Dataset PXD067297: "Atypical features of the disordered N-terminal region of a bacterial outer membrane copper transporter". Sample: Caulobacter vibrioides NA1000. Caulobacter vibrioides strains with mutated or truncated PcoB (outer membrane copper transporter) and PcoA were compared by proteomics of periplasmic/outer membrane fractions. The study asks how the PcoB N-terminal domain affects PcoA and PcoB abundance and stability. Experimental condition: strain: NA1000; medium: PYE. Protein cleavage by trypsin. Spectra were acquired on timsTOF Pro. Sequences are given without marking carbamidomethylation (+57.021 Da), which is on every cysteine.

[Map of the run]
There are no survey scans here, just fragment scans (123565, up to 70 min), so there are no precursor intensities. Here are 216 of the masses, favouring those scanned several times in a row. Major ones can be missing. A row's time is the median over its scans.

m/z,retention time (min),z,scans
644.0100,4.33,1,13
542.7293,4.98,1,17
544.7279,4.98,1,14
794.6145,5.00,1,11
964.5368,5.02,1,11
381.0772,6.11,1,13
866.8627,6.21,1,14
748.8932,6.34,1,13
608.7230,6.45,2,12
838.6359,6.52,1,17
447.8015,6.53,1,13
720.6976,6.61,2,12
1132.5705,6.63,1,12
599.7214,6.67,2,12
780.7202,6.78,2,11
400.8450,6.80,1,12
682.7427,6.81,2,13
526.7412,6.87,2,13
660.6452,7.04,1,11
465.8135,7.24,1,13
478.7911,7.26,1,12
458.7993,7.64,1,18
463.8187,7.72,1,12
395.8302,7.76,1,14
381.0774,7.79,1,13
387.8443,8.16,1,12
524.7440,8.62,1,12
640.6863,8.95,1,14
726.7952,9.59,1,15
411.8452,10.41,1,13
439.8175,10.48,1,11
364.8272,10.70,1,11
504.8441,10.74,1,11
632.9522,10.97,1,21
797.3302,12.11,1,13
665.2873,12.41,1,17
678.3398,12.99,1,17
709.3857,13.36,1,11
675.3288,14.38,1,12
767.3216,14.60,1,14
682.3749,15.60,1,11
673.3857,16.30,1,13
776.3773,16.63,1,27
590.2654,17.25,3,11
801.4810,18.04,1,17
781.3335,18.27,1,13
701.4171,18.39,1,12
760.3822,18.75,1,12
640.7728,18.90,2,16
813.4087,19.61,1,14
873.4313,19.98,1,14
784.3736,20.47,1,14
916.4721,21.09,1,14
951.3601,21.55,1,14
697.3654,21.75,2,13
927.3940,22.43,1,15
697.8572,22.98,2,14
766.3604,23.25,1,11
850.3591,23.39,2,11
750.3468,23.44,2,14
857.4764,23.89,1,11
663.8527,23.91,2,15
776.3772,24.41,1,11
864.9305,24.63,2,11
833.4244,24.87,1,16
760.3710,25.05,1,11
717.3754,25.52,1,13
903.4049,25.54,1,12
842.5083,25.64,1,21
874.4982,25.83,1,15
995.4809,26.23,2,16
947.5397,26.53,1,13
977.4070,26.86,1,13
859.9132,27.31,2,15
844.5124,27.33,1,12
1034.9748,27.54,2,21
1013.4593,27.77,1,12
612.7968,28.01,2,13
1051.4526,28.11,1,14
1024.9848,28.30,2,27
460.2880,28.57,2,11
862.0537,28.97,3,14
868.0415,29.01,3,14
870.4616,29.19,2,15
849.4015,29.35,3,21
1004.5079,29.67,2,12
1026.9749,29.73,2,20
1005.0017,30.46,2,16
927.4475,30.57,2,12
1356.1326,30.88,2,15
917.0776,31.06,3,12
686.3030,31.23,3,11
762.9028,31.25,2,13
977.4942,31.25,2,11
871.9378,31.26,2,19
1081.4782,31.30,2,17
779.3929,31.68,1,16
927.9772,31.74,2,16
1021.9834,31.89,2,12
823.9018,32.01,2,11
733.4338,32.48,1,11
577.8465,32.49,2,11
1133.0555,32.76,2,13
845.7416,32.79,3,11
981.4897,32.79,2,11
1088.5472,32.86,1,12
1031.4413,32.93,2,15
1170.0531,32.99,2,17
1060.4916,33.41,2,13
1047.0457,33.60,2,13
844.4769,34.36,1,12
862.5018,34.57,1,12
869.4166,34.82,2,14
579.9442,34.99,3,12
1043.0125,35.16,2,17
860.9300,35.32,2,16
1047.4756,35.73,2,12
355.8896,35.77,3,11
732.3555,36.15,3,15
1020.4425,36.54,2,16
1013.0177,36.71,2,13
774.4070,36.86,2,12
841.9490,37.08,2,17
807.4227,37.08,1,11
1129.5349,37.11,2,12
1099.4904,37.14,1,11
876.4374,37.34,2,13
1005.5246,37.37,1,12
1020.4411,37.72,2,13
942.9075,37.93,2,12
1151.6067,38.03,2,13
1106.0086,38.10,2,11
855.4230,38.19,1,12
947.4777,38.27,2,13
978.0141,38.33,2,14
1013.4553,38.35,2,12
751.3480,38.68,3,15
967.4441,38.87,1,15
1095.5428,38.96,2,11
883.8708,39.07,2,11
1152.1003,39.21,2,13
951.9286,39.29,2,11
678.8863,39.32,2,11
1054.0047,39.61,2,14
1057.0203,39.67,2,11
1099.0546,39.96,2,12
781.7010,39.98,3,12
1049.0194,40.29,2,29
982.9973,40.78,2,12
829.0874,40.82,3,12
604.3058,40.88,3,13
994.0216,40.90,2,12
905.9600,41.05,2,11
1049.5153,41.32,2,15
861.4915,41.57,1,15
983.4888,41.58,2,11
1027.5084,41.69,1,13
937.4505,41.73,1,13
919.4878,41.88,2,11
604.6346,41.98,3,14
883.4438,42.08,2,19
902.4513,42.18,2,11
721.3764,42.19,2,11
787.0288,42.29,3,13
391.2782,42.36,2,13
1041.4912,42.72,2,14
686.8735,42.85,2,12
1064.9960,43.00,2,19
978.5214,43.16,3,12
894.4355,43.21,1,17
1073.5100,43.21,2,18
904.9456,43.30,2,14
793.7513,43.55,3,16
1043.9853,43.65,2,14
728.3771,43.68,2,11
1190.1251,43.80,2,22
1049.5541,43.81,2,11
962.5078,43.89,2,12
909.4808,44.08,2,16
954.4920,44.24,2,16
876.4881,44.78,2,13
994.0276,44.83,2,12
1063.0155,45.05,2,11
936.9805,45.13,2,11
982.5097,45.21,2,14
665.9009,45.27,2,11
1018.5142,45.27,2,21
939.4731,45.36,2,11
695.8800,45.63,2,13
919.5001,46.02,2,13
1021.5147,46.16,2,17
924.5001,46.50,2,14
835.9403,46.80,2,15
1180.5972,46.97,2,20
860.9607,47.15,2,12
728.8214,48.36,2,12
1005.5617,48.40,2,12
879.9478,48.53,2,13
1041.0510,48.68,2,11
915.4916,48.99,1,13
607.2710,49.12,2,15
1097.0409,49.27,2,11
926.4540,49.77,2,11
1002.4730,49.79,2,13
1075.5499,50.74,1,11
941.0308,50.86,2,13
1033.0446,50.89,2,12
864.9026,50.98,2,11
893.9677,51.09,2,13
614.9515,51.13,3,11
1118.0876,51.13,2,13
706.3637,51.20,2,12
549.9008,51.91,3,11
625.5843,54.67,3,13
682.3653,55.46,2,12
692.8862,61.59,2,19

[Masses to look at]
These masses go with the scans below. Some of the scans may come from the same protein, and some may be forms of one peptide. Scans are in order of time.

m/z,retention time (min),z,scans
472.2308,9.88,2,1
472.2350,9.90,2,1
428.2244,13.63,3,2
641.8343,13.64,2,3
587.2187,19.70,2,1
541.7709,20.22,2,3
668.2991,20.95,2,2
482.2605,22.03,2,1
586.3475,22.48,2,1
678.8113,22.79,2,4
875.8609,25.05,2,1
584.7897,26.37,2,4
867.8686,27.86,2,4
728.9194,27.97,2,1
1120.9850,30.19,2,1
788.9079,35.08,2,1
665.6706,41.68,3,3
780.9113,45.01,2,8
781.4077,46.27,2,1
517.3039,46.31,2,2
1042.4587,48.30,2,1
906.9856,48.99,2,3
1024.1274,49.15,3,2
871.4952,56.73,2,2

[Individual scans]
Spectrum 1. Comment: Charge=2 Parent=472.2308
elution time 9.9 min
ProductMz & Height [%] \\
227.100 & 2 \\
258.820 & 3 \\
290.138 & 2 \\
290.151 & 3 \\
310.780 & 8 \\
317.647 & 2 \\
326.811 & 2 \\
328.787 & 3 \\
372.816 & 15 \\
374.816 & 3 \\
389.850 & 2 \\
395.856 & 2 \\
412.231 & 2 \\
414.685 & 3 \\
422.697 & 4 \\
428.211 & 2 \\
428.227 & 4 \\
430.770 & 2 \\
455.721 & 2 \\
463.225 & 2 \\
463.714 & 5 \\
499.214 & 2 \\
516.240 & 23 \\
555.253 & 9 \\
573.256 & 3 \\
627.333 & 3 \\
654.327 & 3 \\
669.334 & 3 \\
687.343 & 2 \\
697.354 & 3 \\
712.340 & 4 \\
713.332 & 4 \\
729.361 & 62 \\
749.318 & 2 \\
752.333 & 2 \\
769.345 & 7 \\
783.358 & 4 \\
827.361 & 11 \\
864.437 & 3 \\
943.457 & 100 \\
Proposed peptides:
1. VDGRPEDR | 0.99
Labelled peaks: 943.457: precursor, 729.361: y6, 516.240: y4, 827.361: y7-NH3, 769.345: b7, 463.714: precursor-NH3^2, 428.227: b4, 712.340: y6-NH3, 422.697: y7^2, 654.327: b6, 499.214: y4-NH3, 227.100: int PE, 463.225: precursor-H2O^2

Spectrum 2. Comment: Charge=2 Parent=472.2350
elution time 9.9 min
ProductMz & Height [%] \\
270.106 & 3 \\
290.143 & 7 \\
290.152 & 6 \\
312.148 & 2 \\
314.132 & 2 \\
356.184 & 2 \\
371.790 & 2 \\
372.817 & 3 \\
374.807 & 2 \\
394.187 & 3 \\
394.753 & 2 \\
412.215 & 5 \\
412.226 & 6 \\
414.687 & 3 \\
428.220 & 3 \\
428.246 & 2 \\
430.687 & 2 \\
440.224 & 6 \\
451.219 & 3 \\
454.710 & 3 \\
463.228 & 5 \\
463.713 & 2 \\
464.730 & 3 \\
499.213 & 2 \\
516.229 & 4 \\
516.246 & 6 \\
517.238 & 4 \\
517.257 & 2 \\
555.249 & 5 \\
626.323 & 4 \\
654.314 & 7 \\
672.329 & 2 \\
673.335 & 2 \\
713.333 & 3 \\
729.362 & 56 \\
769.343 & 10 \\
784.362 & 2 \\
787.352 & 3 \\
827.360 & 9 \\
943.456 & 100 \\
Same precursor as scan 1 and at about the same time. Recurring here: that scan's b4, b6, b7, y4 and y6.
Proposed peptides:
1. VDGRPEDR | 0.98
Labelled peaks: 943.456: precursor, 729.362: y6, 769.343: b7, 827.360: y7-NH3, 654.314: b6, 290.143: y2, 440.224: int GRPE, 516.246: y4, 463.228: precursor-H2O^2, 626.323: a6, 428.220: b4, 463.713: precursor-NH3^2, 499.213: y4-NH3, 672.329: y5, 356.184: y6-H2O^2

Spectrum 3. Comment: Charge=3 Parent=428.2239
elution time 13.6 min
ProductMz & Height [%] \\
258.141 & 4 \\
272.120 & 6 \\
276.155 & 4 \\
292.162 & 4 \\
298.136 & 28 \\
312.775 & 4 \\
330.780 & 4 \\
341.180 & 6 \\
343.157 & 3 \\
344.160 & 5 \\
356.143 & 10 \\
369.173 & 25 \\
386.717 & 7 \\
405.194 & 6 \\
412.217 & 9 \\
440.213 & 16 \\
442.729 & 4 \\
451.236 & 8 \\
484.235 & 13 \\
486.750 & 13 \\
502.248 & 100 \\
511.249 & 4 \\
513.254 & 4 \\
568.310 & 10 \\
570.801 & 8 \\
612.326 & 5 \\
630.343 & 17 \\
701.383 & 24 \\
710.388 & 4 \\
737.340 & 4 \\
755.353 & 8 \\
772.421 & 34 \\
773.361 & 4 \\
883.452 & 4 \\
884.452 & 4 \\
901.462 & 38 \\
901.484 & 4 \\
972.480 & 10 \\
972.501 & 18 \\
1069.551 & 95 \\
Proposed peptides:
1. AAAPAERGPTWR | 0.90
Labelled peaks: 1069.551: y9, 901.462: y7, 772.421: y6, 972.501: y8, 486.750: y8^2, 451.236: y7^2, 570.801: y10^2, 386.717: y6^2, 884.452: y7-H2O 13C, 511.249: b6, 883.452: y7-H2O, 442.729: y7-NH3^2

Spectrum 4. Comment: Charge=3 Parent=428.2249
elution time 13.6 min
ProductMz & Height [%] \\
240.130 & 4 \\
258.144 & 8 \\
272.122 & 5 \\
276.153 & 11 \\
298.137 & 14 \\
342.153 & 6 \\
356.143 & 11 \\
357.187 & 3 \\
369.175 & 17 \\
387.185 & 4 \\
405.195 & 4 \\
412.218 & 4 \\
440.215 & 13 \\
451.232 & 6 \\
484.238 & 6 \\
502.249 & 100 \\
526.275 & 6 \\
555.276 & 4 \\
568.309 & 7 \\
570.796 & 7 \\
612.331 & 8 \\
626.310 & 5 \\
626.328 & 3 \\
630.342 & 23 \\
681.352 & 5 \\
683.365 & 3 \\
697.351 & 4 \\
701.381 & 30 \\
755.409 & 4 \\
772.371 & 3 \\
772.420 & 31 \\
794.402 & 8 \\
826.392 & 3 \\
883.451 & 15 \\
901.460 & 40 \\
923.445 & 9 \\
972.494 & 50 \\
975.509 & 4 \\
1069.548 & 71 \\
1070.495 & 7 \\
The same precursor as scan 3 and at about the same time. Shared peaks include scan 3's y6, y7, y7^2, y8, y9 and y10^2.
Proposed peptides:
1. AAAPAERGPTWR | 0.90
Labelled peaks: 1069.548: y9, 972.494: y8, 901.460: y7, 772.420: y6, 369.175: int APAE, 883.451: y7-H2O, 298.137: int PAE, 570.796: y10^2, 451.232: y7^2, 526.275: y9-H2O^2, 357.187: y9^3

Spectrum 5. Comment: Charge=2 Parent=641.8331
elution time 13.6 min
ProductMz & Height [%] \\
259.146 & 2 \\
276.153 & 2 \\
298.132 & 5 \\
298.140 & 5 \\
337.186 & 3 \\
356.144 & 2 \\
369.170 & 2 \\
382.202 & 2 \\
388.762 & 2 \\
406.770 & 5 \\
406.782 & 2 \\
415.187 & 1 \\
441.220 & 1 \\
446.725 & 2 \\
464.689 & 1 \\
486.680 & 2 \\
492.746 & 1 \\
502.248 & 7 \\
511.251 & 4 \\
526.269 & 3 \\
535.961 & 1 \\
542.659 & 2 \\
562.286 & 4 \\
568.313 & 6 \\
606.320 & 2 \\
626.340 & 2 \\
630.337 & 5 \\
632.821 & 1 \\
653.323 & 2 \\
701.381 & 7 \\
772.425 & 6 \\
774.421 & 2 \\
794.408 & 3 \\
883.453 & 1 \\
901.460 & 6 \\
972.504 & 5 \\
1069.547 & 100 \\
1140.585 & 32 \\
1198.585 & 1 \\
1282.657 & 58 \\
Same neutral mass as scan 4, at another charge and at about the same time. The peaks in common include scan 4's y6, y7, y8 and y9.
Proposed peptides:
1. AAAPAERGPTWR | 0.99
Labelled peaks: 1069.547: y9, 1282.657: precursor, 1140.585: y10, 772.425: y6, 901.460: y7, 972.504: y8, 298.140: int PAE, 511.251: b6, 562.286: y10-NH3^2, 526.269: y9-H2O^2, 606.320: y11^2, 382.202: b5, 883.453: y7-H2O, 632.821: precursor-H2O^2

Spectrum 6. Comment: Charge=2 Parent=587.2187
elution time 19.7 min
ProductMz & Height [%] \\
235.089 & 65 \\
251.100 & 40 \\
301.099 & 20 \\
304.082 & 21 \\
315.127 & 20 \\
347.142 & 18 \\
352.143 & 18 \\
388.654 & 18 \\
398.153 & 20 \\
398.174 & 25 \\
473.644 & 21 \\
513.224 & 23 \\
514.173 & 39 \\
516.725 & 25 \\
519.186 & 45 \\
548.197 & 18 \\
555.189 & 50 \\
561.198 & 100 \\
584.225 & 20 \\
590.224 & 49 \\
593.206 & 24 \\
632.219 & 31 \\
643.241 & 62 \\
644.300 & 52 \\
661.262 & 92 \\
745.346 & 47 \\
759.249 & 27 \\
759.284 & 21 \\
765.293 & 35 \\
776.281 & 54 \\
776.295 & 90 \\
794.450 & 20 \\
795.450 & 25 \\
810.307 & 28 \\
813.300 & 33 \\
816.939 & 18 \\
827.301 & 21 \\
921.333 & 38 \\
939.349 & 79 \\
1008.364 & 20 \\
Proposed peptides:
1. SQMGDAADYSE | 0.99
Labelled peaks: 661.262: b7, 939.349: b9, 235.089: y2, 643.241: b7-H2O, 776.281: b8, 590.224: b6, 519.186: b5, 251.100: int YS, 921.333: b9-H2O, 759.249: b8-NH3, 827.301: y8, 315.127: int GDAA, 584.225: y5, 1008.364: b10-H2O, 398.153: y3, 347.142: b3

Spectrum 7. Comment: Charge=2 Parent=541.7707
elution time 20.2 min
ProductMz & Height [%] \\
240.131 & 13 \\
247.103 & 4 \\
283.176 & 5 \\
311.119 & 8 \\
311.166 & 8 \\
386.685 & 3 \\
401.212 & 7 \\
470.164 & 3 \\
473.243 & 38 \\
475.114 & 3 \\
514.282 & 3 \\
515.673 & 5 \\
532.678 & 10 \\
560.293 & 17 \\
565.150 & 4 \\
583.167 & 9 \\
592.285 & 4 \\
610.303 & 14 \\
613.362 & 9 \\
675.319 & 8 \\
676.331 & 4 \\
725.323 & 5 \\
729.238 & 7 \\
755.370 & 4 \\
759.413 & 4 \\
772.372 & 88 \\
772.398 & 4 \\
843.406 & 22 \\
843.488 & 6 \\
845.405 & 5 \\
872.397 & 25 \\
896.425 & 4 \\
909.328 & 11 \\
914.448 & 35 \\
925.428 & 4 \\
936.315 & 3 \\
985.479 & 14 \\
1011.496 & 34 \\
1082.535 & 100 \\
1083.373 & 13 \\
Proposed peptides:
1. APAAPDFTHR | 0.99
Labelled peaks: 1082.535: precursor, 772.372: y6, 914.448: y8, 1011.496: y9, 843.406: y7, 560.293: y4, 240.131: b3, 311.166: b4, 675.319: y5, 283.176: a4, 896.425: y8-H2O, 386.685: y6^2

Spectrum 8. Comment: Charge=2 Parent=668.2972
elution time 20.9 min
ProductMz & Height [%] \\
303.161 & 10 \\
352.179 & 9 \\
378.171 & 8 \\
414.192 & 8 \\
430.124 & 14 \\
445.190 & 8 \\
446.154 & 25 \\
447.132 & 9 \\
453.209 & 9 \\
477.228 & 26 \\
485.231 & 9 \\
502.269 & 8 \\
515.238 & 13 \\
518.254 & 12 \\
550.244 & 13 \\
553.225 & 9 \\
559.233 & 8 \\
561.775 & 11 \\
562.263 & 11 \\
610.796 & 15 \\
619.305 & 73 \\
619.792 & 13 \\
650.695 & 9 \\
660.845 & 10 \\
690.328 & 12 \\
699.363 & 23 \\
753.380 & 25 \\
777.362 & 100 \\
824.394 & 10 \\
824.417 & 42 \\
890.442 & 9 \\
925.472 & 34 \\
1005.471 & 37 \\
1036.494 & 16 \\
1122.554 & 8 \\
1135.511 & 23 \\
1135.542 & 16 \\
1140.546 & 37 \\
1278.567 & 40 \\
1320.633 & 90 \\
Proposed peptides:
1. SNEDISDEDLAK | 0.85
Labelled peaks: 777.362: y7, 1005.471: y9, 446.154: b4, 690.328: y6, 890.442: y8, 447.132: int SDED, 559.233: b5, 445.190: int EDIS

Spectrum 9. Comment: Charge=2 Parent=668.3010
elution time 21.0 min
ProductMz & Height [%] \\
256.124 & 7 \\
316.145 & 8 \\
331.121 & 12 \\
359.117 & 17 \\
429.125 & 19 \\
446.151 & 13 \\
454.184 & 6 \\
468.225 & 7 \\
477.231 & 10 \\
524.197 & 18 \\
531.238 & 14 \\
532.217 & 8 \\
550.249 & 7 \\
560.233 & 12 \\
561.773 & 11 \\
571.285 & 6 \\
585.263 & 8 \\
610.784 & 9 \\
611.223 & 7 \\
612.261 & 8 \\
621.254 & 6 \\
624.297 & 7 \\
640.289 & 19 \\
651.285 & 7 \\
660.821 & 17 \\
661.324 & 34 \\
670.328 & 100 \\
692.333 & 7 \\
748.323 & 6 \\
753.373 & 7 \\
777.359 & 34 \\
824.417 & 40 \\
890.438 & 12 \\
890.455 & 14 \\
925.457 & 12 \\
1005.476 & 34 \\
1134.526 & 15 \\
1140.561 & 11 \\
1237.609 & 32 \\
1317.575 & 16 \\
The same precursor as scan 8 and at about the same time. Shared peaks include that scan's b4, y7, y8 and y9.
Proposed peptides:
1. SNEDISDEDLAK | 0.80
Labelled peaks: 777.359: y7, 1005.476: y9, 429.125: b4-NH3, 359.117: int NED, 1134.526: y10, 446.151: b4, 331.121: b3, 890.438: y8

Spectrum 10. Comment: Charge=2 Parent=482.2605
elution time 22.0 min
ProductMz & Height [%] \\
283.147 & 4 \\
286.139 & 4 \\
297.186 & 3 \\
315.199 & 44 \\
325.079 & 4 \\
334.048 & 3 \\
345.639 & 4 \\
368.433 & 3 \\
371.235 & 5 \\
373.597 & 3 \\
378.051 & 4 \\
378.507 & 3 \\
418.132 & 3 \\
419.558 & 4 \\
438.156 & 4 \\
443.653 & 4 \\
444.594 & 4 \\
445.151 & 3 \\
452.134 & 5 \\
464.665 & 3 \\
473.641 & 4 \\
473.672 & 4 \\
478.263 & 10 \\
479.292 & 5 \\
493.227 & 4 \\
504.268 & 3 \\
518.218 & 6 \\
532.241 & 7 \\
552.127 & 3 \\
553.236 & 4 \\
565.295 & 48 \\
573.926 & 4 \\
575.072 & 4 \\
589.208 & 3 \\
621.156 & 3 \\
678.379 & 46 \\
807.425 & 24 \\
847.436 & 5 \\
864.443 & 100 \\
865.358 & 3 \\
Proposed peptides:
1. VGQ(deam)ISYPAK | 0.99
Labelled peaks: 864.443: y8, 565.295: y5, 678.379: y6, 315.199: y3, 807.425: y7, 478.263: y4, 286.139: b3, 493.227: int Q(deam)ISY

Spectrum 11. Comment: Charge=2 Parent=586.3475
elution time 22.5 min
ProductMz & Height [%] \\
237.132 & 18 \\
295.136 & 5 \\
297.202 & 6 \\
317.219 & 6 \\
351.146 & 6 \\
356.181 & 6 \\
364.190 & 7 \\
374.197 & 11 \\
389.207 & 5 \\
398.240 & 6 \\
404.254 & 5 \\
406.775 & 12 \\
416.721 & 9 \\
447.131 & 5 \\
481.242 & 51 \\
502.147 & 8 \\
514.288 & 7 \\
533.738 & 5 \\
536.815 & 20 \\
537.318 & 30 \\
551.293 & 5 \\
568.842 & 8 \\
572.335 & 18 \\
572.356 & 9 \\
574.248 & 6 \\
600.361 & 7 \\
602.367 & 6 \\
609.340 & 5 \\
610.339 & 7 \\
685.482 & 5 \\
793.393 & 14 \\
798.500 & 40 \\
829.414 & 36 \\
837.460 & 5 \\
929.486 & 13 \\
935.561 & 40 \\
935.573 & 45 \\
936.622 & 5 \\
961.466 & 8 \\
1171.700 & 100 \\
Proposed peptides:
1. VHHLLPASGLK | 0.99
Labelled peaks: 798.500: y8, 935.561: y9, 536.815: y10^2, 237.132: b2, 572.335: y6, 374.197: b3, 600.361: b5, 317.219: y3, 356.181: b3-H2O, 837.460: b8-H2O, 404.254: y4

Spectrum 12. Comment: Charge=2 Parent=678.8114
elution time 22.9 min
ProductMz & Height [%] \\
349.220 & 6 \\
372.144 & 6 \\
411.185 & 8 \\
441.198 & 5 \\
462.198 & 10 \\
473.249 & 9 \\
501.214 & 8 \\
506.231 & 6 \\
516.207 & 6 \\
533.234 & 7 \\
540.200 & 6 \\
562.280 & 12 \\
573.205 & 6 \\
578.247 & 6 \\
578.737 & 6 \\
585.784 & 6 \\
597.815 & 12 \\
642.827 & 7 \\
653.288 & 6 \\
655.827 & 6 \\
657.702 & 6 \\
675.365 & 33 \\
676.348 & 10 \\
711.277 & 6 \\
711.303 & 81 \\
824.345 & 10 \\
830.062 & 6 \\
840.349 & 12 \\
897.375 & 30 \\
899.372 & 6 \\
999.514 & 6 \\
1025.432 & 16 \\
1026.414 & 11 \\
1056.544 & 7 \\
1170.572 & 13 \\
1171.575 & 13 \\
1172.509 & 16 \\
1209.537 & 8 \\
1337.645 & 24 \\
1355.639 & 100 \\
Proposed peptides:
1. IAFQGEPGANSHE | 0.99
Labelled peaks: 711.303: y7, 897.375: y9, 1025.432: y10, 1172.509: y11, 840.349: y8, 462.198: int FQGE, 578.247: y11-NH3^2, 540.200: y5-NH3, 372.144: y3

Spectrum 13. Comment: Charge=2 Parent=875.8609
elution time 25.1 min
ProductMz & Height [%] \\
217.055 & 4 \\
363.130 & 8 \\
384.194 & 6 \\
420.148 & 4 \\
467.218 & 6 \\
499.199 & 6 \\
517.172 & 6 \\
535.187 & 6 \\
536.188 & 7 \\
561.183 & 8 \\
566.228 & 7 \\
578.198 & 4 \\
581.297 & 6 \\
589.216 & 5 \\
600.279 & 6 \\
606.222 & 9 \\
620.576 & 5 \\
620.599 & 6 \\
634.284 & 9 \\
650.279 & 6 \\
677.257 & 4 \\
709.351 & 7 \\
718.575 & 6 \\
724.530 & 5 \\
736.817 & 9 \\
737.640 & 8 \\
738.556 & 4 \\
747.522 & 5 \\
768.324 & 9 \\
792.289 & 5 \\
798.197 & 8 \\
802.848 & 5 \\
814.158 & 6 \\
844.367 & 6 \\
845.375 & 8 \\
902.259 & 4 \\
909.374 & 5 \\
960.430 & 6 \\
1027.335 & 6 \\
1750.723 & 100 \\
Proposed peptides:
1. SQM(ox)GDAADYSEIRYE | 0.99
Labelled peaks: 1750.723: precursor, 606.222: b6, 768.324: y13^2, 363.130: b3, 709.351: y5, 517.172: b5-H2O, 467.218: y3, 535.187: b5, 792.289: b8, 420.148: b4, 677.257: b7

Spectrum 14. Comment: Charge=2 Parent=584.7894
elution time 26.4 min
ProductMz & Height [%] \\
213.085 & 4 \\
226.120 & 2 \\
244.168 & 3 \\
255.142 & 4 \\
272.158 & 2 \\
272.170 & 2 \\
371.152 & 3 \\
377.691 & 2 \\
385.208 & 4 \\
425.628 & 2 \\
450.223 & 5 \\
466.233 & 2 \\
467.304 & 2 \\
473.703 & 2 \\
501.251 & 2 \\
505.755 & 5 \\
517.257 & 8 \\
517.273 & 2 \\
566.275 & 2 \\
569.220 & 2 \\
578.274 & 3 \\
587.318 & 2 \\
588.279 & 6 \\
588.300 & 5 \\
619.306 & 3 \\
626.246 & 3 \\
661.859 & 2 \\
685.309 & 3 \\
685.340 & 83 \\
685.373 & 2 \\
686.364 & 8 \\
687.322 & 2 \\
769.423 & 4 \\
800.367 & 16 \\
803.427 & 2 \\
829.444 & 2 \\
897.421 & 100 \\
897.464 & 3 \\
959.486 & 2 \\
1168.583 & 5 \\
Proposed peptides:
1. TGLPDPAMNPR | 0.99
Labelled peaks: 897.421: b9, 685.340: y6, 800.367: y7, 517.257: y4, 588.300: y5, 505.755: y9^2, 213.085: int PD, 255.142: y2-NH3, 244.168: a3, 272.170: y2, 272.158: b3, 466.233: b5-H2O

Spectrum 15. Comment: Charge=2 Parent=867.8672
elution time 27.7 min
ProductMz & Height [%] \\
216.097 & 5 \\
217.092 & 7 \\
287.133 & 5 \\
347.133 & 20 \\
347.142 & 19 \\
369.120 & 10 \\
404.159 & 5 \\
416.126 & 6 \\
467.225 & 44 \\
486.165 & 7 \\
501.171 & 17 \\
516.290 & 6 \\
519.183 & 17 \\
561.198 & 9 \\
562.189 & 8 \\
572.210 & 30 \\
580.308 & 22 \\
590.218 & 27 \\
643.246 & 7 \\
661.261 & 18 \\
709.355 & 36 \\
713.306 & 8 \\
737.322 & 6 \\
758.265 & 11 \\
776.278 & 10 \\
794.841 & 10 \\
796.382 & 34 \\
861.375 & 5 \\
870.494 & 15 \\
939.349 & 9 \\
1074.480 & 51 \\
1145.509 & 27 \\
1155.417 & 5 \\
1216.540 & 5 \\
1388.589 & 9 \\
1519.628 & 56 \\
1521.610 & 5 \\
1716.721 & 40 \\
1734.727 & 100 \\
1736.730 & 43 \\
Compared with scan 13, the neutral mass is about 15.99 Da lighter. Shared peaks include that scan's y3 and y5. Shifted by that mass: scan 13's b3 to 347.142, b4 to 404.159, b7 to 661.261.
Proposed peptides:
1. SQMGDAADYSEIRYE | 0.99
Labelled peaks: 1734.727: precursor, 1519.628: y13, 1074.480: y8, 467.225: y3, 709.355: y5, 796.382: y6, 572.210: b6-H2O, 1145.509: y9, 590.218: b6, 580.308: y4, 347.142: b3, 661.261: b7, 501.171: b5-H2O, 519.183: b5, 758.265: b8-H2O, 776.278: b8, 1388.589: y12, 939.349: b9, 643.246: b7-H2O, 1155.417: b11, 1216.540: y10, 404.159: b4, 216.097: b2

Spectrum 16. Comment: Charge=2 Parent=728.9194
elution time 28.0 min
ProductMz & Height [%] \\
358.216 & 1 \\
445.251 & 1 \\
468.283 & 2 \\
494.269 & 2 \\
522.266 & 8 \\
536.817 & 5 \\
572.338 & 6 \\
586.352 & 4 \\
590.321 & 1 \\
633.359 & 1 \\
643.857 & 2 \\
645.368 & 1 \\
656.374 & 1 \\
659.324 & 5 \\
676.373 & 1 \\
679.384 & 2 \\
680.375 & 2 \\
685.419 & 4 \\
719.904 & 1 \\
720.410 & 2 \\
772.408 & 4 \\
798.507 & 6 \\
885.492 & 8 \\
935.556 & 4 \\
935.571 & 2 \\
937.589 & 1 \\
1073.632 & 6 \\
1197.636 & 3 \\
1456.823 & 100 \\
Against scan 11, the neutral mass is about 285.14 Da heavier. Shared peaks include that scan's y6, y8, y9 and y10^2. Moved by the same mass: that scan's b2 to 522.266 (b5 here), b5 to 885.492 (b8 here).
Proposed peptides:
1. VADVHHLLPASGLK | 0.99
Labelled peaks: 1456.823: precursor, 522.266: b5, 885.492: b8, 798.507: y8, 572.338: y6, 659.324: b6, 536.817: y10^2, 685.419: y7, 772.408: b7, 586.352: y11^2, 1197.636: b12, 935.571: y9, 494.269: a5, 468.283: y9^2, 720.410: precursor-NH3^2, 679.384: y13^2, 643.857: y12^2, 590.321: b12-H2O^2, 719.904: precursor-H2O^2

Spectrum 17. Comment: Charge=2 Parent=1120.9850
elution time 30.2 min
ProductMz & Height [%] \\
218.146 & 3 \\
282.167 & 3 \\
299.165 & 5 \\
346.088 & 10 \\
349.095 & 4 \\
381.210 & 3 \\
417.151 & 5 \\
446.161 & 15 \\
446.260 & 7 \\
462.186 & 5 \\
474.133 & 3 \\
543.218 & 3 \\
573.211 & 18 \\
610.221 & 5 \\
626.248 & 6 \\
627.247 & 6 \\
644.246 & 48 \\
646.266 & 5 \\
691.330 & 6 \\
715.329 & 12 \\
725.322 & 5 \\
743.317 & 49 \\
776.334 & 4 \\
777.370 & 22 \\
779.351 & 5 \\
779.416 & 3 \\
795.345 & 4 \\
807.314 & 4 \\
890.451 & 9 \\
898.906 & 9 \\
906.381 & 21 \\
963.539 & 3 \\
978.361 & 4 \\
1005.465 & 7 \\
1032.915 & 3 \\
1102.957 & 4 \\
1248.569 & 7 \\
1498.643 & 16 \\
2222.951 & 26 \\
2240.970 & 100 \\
Against scan 8, the neutral mass is about 905.38 Da heavier. Shared peaks include scan 8's y7, y8 and y9.
Proposed peptides:
1. DDDVQAVYSNEDISDEDLAK | 0.99
Labelled peaks: 2240.970: precursor, 743.317: b7, 644.246: b6, 777.370: y7, 906.381: b8, 573.211: b5, 1498.643: y13, 346.088: b3, 898.906: y16^2, 890.451: y8, 1005.465: y9, 1248.569: y11, 446.260: y4, 626.248: b6-H2O, 725.322: b7-H2O, 218.146: y2

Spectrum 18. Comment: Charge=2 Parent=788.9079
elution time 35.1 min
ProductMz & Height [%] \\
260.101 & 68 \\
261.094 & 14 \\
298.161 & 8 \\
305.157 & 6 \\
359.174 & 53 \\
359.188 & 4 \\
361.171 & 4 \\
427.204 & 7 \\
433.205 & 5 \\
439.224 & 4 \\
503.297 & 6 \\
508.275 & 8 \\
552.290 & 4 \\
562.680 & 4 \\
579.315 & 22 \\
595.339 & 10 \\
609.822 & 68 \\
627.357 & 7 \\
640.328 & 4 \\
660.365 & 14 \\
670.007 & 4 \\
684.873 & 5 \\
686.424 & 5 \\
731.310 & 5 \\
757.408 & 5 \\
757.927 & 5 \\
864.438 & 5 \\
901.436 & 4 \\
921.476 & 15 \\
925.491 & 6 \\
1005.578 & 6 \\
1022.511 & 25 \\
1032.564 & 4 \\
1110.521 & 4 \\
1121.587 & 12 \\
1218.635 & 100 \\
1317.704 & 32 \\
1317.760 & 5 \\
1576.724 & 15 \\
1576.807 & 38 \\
Proposed peptides:
1. MQVPVTGDAVATLM(ox)K | 0.99
Labelled peaks: 1218.635: y12, 260.101: b2, 609.822: y12^2, 359.174: b3, 1576.807: precursor, 1317.704: y13, 1022.511: y10, 579.315: y5, 921.476: y9, 660.365: y6-H2O, 1121.587: y11, 508.275: y4, 864.438: y8, 552.290: y11-H2O^2

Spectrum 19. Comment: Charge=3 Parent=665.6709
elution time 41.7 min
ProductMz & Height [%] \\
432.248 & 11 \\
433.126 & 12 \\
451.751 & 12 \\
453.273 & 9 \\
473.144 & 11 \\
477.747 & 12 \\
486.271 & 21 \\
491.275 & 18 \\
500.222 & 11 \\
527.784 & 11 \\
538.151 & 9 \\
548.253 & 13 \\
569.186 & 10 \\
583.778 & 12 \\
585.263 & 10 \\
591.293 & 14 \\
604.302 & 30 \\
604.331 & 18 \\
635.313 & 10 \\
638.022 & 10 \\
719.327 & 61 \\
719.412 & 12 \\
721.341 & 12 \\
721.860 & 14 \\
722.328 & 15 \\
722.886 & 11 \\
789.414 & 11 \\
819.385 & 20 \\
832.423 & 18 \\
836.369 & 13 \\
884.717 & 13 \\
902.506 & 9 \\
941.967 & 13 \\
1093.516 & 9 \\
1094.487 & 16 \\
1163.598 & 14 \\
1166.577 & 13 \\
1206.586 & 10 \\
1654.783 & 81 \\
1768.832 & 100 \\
Proposed peptides:
1. ILNPDHVLCTLDDGASVR | 0.90
Labelled peaks: 1768.832: y16, 1654.783: y15, 719.327: y7, 604.302: y6, 819.385: y15-NH3^2, 832.423: y8, 722.328: int PDHVLC, 721.860: y13^2, 1163.598: b10, 451.751: b8^2, 789.414: b7, 1206.586: y11, 902.506: b8

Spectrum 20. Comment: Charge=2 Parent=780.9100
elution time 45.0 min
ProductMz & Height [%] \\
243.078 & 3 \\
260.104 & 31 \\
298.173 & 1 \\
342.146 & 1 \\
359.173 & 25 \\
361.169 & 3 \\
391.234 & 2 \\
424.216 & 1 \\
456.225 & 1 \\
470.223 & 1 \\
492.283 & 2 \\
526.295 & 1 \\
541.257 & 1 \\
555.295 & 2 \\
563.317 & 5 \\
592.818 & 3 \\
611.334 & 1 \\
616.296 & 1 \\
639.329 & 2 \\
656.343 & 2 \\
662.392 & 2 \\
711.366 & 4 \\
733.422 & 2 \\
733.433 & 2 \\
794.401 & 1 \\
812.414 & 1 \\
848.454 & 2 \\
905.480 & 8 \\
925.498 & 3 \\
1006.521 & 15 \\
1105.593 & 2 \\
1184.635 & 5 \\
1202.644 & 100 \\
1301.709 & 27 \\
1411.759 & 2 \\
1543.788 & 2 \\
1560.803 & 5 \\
Against scan 18, this peptide measures about 16.00 Da lighter. Shared peaks include scan 18's b2 and b3. Shifted by that mass: scan 18's y4 to 492.283, y5 to 563.317, y8 to 848.454, y9 to 905.480, y10 to 1006.521.
Proposed peptides:
1. MQVPVTGDAVATLMK | 0.99
Labelled peaks: 1202.644: y12, 260.104: b2, 1301.709: y13, 359.173: b3, 1006.521: y10, 905.480: y9, 563.317: y5, 1560.803: precursor, 1184.635: y12-H2O, 243.078: b2-NH3, 592.818: y12-H2O^2, 492.283: y4, 662.392: y6, 555.295: b5, 391.234: y3, 733.422: y7, 1105.593: y11, 656.343: b6, 1411.759: y14-H2O, 848.454: y8, 470.223: int PVTGD, 541.257: int PVTGDA, 298.173: int PVT, 342.146: b3-NH3, 456.225: b4

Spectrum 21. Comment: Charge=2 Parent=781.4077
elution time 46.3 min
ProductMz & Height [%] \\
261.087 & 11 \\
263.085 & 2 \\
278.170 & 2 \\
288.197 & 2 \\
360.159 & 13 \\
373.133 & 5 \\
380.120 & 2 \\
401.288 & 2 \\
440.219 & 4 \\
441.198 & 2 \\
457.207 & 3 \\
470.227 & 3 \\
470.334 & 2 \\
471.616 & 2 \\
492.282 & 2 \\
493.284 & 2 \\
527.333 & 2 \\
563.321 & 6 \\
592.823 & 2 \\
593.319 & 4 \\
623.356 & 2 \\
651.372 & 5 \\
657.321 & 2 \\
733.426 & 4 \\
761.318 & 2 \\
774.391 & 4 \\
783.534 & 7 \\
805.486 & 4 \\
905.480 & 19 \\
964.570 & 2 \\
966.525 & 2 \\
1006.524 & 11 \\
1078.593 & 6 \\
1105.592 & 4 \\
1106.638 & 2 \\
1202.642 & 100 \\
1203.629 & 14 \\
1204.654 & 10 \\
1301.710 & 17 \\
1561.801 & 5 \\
Relative to scan 20, the neutral mass is about 1.00 Da heavier. Recurring here: that scan's y4, y5, y7, y9, y10, y11, y12 and y13. Moved by the same mass: scan 20's b3 to 360.159.
Proposed peptides:
1. MQ(deam)VPVTGDAVATLMK | 0.85
Labelled peaks: 1202.642: y12, 905.480: y9, 1301.710: y13, 360.159: b3, 1006.524: y10, 261.087: b2, 563.321: y5, 1561.801: precursor, 733.426: y7, 1105.592: y11, 593.319: y12-NH3^2, 470.227: int PVTGD, 457.207: b4, 492.282: y4, 657.321: b6, 592.823: y12-H2O^2

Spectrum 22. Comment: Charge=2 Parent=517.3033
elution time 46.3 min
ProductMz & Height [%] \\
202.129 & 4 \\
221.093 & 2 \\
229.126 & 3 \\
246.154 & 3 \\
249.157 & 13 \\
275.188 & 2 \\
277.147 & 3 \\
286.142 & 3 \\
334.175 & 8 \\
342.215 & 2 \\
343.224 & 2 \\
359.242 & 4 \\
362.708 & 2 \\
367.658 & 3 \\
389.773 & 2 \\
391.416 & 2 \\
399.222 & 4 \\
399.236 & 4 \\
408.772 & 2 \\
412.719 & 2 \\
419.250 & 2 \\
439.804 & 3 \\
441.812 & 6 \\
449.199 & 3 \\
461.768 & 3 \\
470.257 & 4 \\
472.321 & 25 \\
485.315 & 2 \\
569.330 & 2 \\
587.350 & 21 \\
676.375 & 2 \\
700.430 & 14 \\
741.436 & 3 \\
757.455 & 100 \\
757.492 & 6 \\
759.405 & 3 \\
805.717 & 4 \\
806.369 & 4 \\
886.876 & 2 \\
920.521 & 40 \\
Proposed peptides:
1. IYGLDILAR | 0.99
Labelled peaks: 757.455: y7, 920.521: y8, 472.321: y4, 587.350: y5, 700.430: y6, 249.157: a2, 334.175: b3, 359.242: y3, 399.222: int GLDI, 246.154: y2, 449.199: int YGLD, 229.126: y2-NH3, 286.142: int GLD, 342.215: y3-NH3, 221.093: int YG, 569.330: y5-H2O

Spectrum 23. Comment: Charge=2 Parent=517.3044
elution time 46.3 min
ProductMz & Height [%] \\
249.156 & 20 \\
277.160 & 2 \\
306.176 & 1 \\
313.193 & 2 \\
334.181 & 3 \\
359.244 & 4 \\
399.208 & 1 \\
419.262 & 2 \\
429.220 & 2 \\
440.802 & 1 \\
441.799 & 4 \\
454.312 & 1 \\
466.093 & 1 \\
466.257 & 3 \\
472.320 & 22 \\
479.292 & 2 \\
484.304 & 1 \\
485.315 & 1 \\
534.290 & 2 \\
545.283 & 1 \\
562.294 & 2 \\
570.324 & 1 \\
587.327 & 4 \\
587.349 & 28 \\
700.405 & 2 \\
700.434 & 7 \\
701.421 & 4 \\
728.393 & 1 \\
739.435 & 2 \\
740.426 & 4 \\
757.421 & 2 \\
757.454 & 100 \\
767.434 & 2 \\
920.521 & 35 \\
Same precursor as scan 22 and at about the same time. The peaks in common include that scan's b3, y3, y4, y5, y6, y7 and y8.
Proposed peptides:
1. IYGLDILAR | 0.99
Labelled peaks: 757.454: y7, 920.521: y8, 587.349: y5, 472.320: y4, 249.156: a2, 700.434: y6, 740.426: y7-NH3, 359.244: y3, 334.181: b3, 277.160: b2, 534.290: a5, 562.294: b5, 739.435: y7-H2O, 454.312: y4-H2O, 306.176: a3, 570.324: y5-NH3

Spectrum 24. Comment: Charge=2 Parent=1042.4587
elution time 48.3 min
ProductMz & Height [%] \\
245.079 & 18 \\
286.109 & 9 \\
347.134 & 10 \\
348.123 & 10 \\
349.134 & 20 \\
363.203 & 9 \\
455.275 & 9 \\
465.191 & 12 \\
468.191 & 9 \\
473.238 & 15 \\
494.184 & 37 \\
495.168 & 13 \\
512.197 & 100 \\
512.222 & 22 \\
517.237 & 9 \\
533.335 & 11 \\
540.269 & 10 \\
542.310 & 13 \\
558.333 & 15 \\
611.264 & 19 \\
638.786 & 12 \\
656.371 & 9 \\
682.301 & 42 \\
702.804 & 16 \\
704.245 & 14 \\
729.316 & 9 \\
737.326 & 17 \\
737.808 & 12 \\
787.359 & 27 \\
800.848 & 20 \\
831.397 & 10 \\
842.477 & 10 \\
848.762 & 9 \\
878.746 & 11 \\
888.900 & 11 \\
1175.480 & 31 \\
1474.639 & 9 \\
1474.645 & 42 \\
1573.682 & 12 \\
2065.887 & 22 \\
Proposed peptides:
1. LLDMLDEDDDVQAVYSNE | 0.90
Labelled peaks: 512.197: y4, 682.301: y6, 494.184: y4-H2O, 1175.480: b10, 349.134: y3, 611.264: y5, 245.079: y2-NH3, 473.238: b4, 495.168: y4-NH3

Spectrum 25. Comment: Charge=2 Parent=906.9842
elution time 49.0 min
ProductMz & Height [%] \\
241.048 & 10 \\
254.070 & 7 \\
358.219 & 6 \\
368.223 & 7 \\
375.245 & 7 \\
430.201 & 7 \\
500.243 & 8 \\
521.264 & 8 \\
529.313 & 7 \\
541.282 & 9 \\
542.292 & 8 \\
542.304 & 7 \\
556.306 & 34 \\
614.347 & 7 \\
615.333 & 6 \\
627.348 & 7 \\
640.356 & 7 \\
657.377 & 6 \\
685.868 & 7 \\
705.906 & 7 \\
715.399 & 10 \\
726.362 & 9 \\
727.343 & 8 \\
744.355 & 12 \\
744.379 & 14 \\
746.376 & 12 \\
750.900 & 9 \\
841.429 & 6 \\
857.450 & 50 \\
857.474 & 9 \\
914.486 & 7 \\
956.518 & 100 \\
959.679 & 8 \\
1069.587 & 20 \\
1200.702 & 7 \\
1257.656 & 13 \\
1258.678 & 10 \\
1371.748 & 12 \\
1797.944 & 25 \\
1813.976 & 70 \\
Proposed peptides:
1. SGVAQLGMIPIENSIAGR | 0.90
Labelled peaks: 956.518: y9, 857.450: b9, 556.306: b6, 1069.587: y10, 744.379: b8, 1257.656: y12, 746.376: y7, 726.362: b8-H2O, 727.343: b8-NH3, 685.868: y13^2

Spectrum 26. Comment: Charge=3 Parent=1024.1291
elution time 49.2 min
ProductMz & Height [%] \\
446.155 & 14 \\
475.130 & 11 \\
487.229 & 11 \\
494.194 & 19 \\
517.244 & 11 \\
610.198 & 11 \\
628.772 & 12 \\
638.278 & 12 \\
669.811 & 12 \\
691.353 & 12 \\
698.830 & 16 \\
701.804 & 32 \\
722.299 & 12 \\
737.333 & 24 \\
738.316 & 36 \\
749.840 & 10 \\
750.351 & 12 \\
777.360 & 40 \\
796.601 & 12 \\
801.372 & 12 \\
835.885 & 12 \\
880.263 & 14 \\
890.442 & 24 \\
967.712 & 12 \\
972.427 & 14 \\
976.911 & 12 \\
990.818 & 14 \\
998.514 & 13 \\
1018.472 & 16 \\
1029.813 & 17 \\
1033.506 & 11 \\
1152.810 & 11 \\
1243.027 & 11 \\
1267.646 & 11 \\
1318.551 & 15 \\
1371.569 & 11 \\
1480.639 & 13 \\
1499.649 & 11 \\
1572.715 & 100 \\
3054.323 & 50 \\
Compared with scan 17, the neutral mass is about 829.41 Da heavier. Recurring here: scan 17's y7 and y8. Moved by the same mass: scan 17's b7 to 1572.715 (b14 here).
Proposed peptides:
1. LLDMLDEDDDVQAVYSNEDISDEDLAK | 0.60
Labelled peaks: 1572.715: b14, 777.360: y7, 890.442: y8, 1318.551: y12-NH3, 446.155: int SNED, 1480.639: y13-H2O, 475.130: int DEDD, 1243.027: y22^2, 749.840: y13^2

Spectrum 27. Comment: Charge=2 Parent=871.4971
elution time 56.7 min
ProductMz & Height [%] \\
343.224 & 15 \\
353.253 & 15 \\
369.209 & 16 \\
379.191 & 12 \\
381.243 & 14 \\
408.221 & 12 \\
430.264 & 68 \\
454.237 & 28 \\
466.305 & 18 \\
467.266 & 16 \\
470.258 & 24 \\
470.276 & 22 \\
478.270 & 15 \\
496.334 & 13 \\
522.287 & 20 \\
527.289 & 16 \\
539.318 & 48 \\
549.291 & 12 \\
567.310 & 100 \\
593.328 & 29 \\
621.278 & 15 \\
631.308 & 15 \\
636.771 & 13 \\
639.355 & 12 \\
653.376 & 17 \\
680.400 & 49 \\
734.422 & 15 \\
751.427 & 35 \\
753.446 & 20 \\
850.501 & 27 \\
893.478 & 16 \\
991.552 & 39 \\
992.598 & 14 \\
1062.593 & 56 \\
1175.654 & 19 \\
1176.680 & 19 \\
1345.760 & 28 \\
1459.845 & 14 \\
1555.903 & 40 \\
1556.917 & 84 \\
Proposed peptides:
1. DAPIGLIAVDALYSPVK | 0.90
Labelled peaks: 567.310: b6, 430.264: y4, 1062.593: y10, 680.400: b7, 539.318: a6, 1555.903: y15, 991.552: y9, 751.427: b8, 593.328: y5, 454.237: b5, 1345.760: y13, 850.501: b9, 1175.654: y11, 379.191: b4-H2O

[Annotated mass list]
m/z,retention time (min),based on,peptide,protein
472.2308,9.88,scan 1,VDGRPEDR,prephenate dehydratase (A0A0H3CAK0)
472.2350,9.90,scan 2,VDGRPEDR,prephenate dehydratase (A0A0H3CAK0)
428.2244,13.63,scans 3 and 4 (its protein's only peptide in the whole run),AAAPAERGPTWR,Conserved hypothetical membrane protein (A0A0H3CBS8) (rests on one peptide)
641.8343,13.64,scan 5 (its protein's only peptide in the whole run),AAAPAERGPTWR,Conserved hypothetical membrane protein (A0A0H3CBS8) (rests on one peptide)
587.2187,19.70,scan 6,SQMGDAADYSE,CCNA_03352
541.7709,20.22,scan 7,APAAPDFTHR,prephenate dehydratase (A0A0H3CAK0)
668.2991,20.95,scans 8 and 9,SNEDISDEDLAK,CCNA_03352
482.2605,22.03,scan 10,VGQ(deam)ISYPAK,CCNA_03352
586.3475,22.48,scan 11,VHHLLPASGLK,prephenate dehydratase (A0A0H3CAK0)
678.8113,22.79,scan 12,IAFQGEPGANSHE,prephenate dehydratase (A0A0H3CAK0)
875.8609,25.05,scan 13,SQM(ox)GDAADYSEIRYE,CCNA_03352
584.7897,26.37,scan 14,TGLPDPAMNPR,CCNA_03352
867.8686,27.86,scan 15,SQMGDAADYSEIRYE,CCNA_03352
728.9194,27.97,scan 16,VADVHHLLPASGLK,prephenate dehydratase (A0A0H3CAK0)
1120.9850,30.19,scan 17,DDDVQAVYSNEDISDEDLAK,CCNA_03352
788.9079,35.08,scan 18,MQVPVTGDAVATLM(ox)K,CCNA_03352
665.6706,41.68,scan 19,ILNPDHVLCTLDDGASVR,rpoA
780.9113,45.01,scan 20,MQVPVTGDAVATLMK,CCNA_03352
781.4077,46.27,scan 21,MQ(deam)VPVTGDAVATLMK,CCNA_03352
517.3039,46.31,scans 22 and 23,IYGLDILAR,prephenate dehydratase (A0A0H3CAK0)
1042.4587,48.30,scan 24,LLDMLDEDDDVQAVYSNE,CCNA_03352
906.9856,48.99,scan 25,SGVAQLGMIPIENSIAGR,prephenate dehydratase (A0A0H3CAK0)
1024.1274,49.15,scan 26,LLDMLDEDDDVQAVYSNEDISDEDLAK (uncertain),"CCNA_03352, if the peptide is right"
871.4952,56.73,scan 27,DAPIGLIAVDALYSPVK,rpoA

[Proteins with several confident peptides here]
- Scans 1, 2, 7, 11, 12, 16, 22, 23 and 25: 7 peptides of prephenate dehydratase (CCNA_03028, A0A0H3CAK0). These scans cover residues 7-19, 45-76, 156-164, 184-193 and 244-251 of its 283 residues.
- Scans 6, 8, 10, 13, 14, 15, 17, 18, 20, 21 and 24: 8 peptides of Probable transcriptional regulatory protein CCNA_03352 (CCNA_03352, B8H462). These scans cover residues 38-48, 73-87, 136-144 and 208-249 of its 251 residues. Scans 9 and 26 may belong here too.
- Scans 19 and 27: 2 peptides of DNA-directed RNA polymerase subunit alpha (rpoA, B8H4F8). These scans cover residues 126-143 and 164-180 of its 338 residues.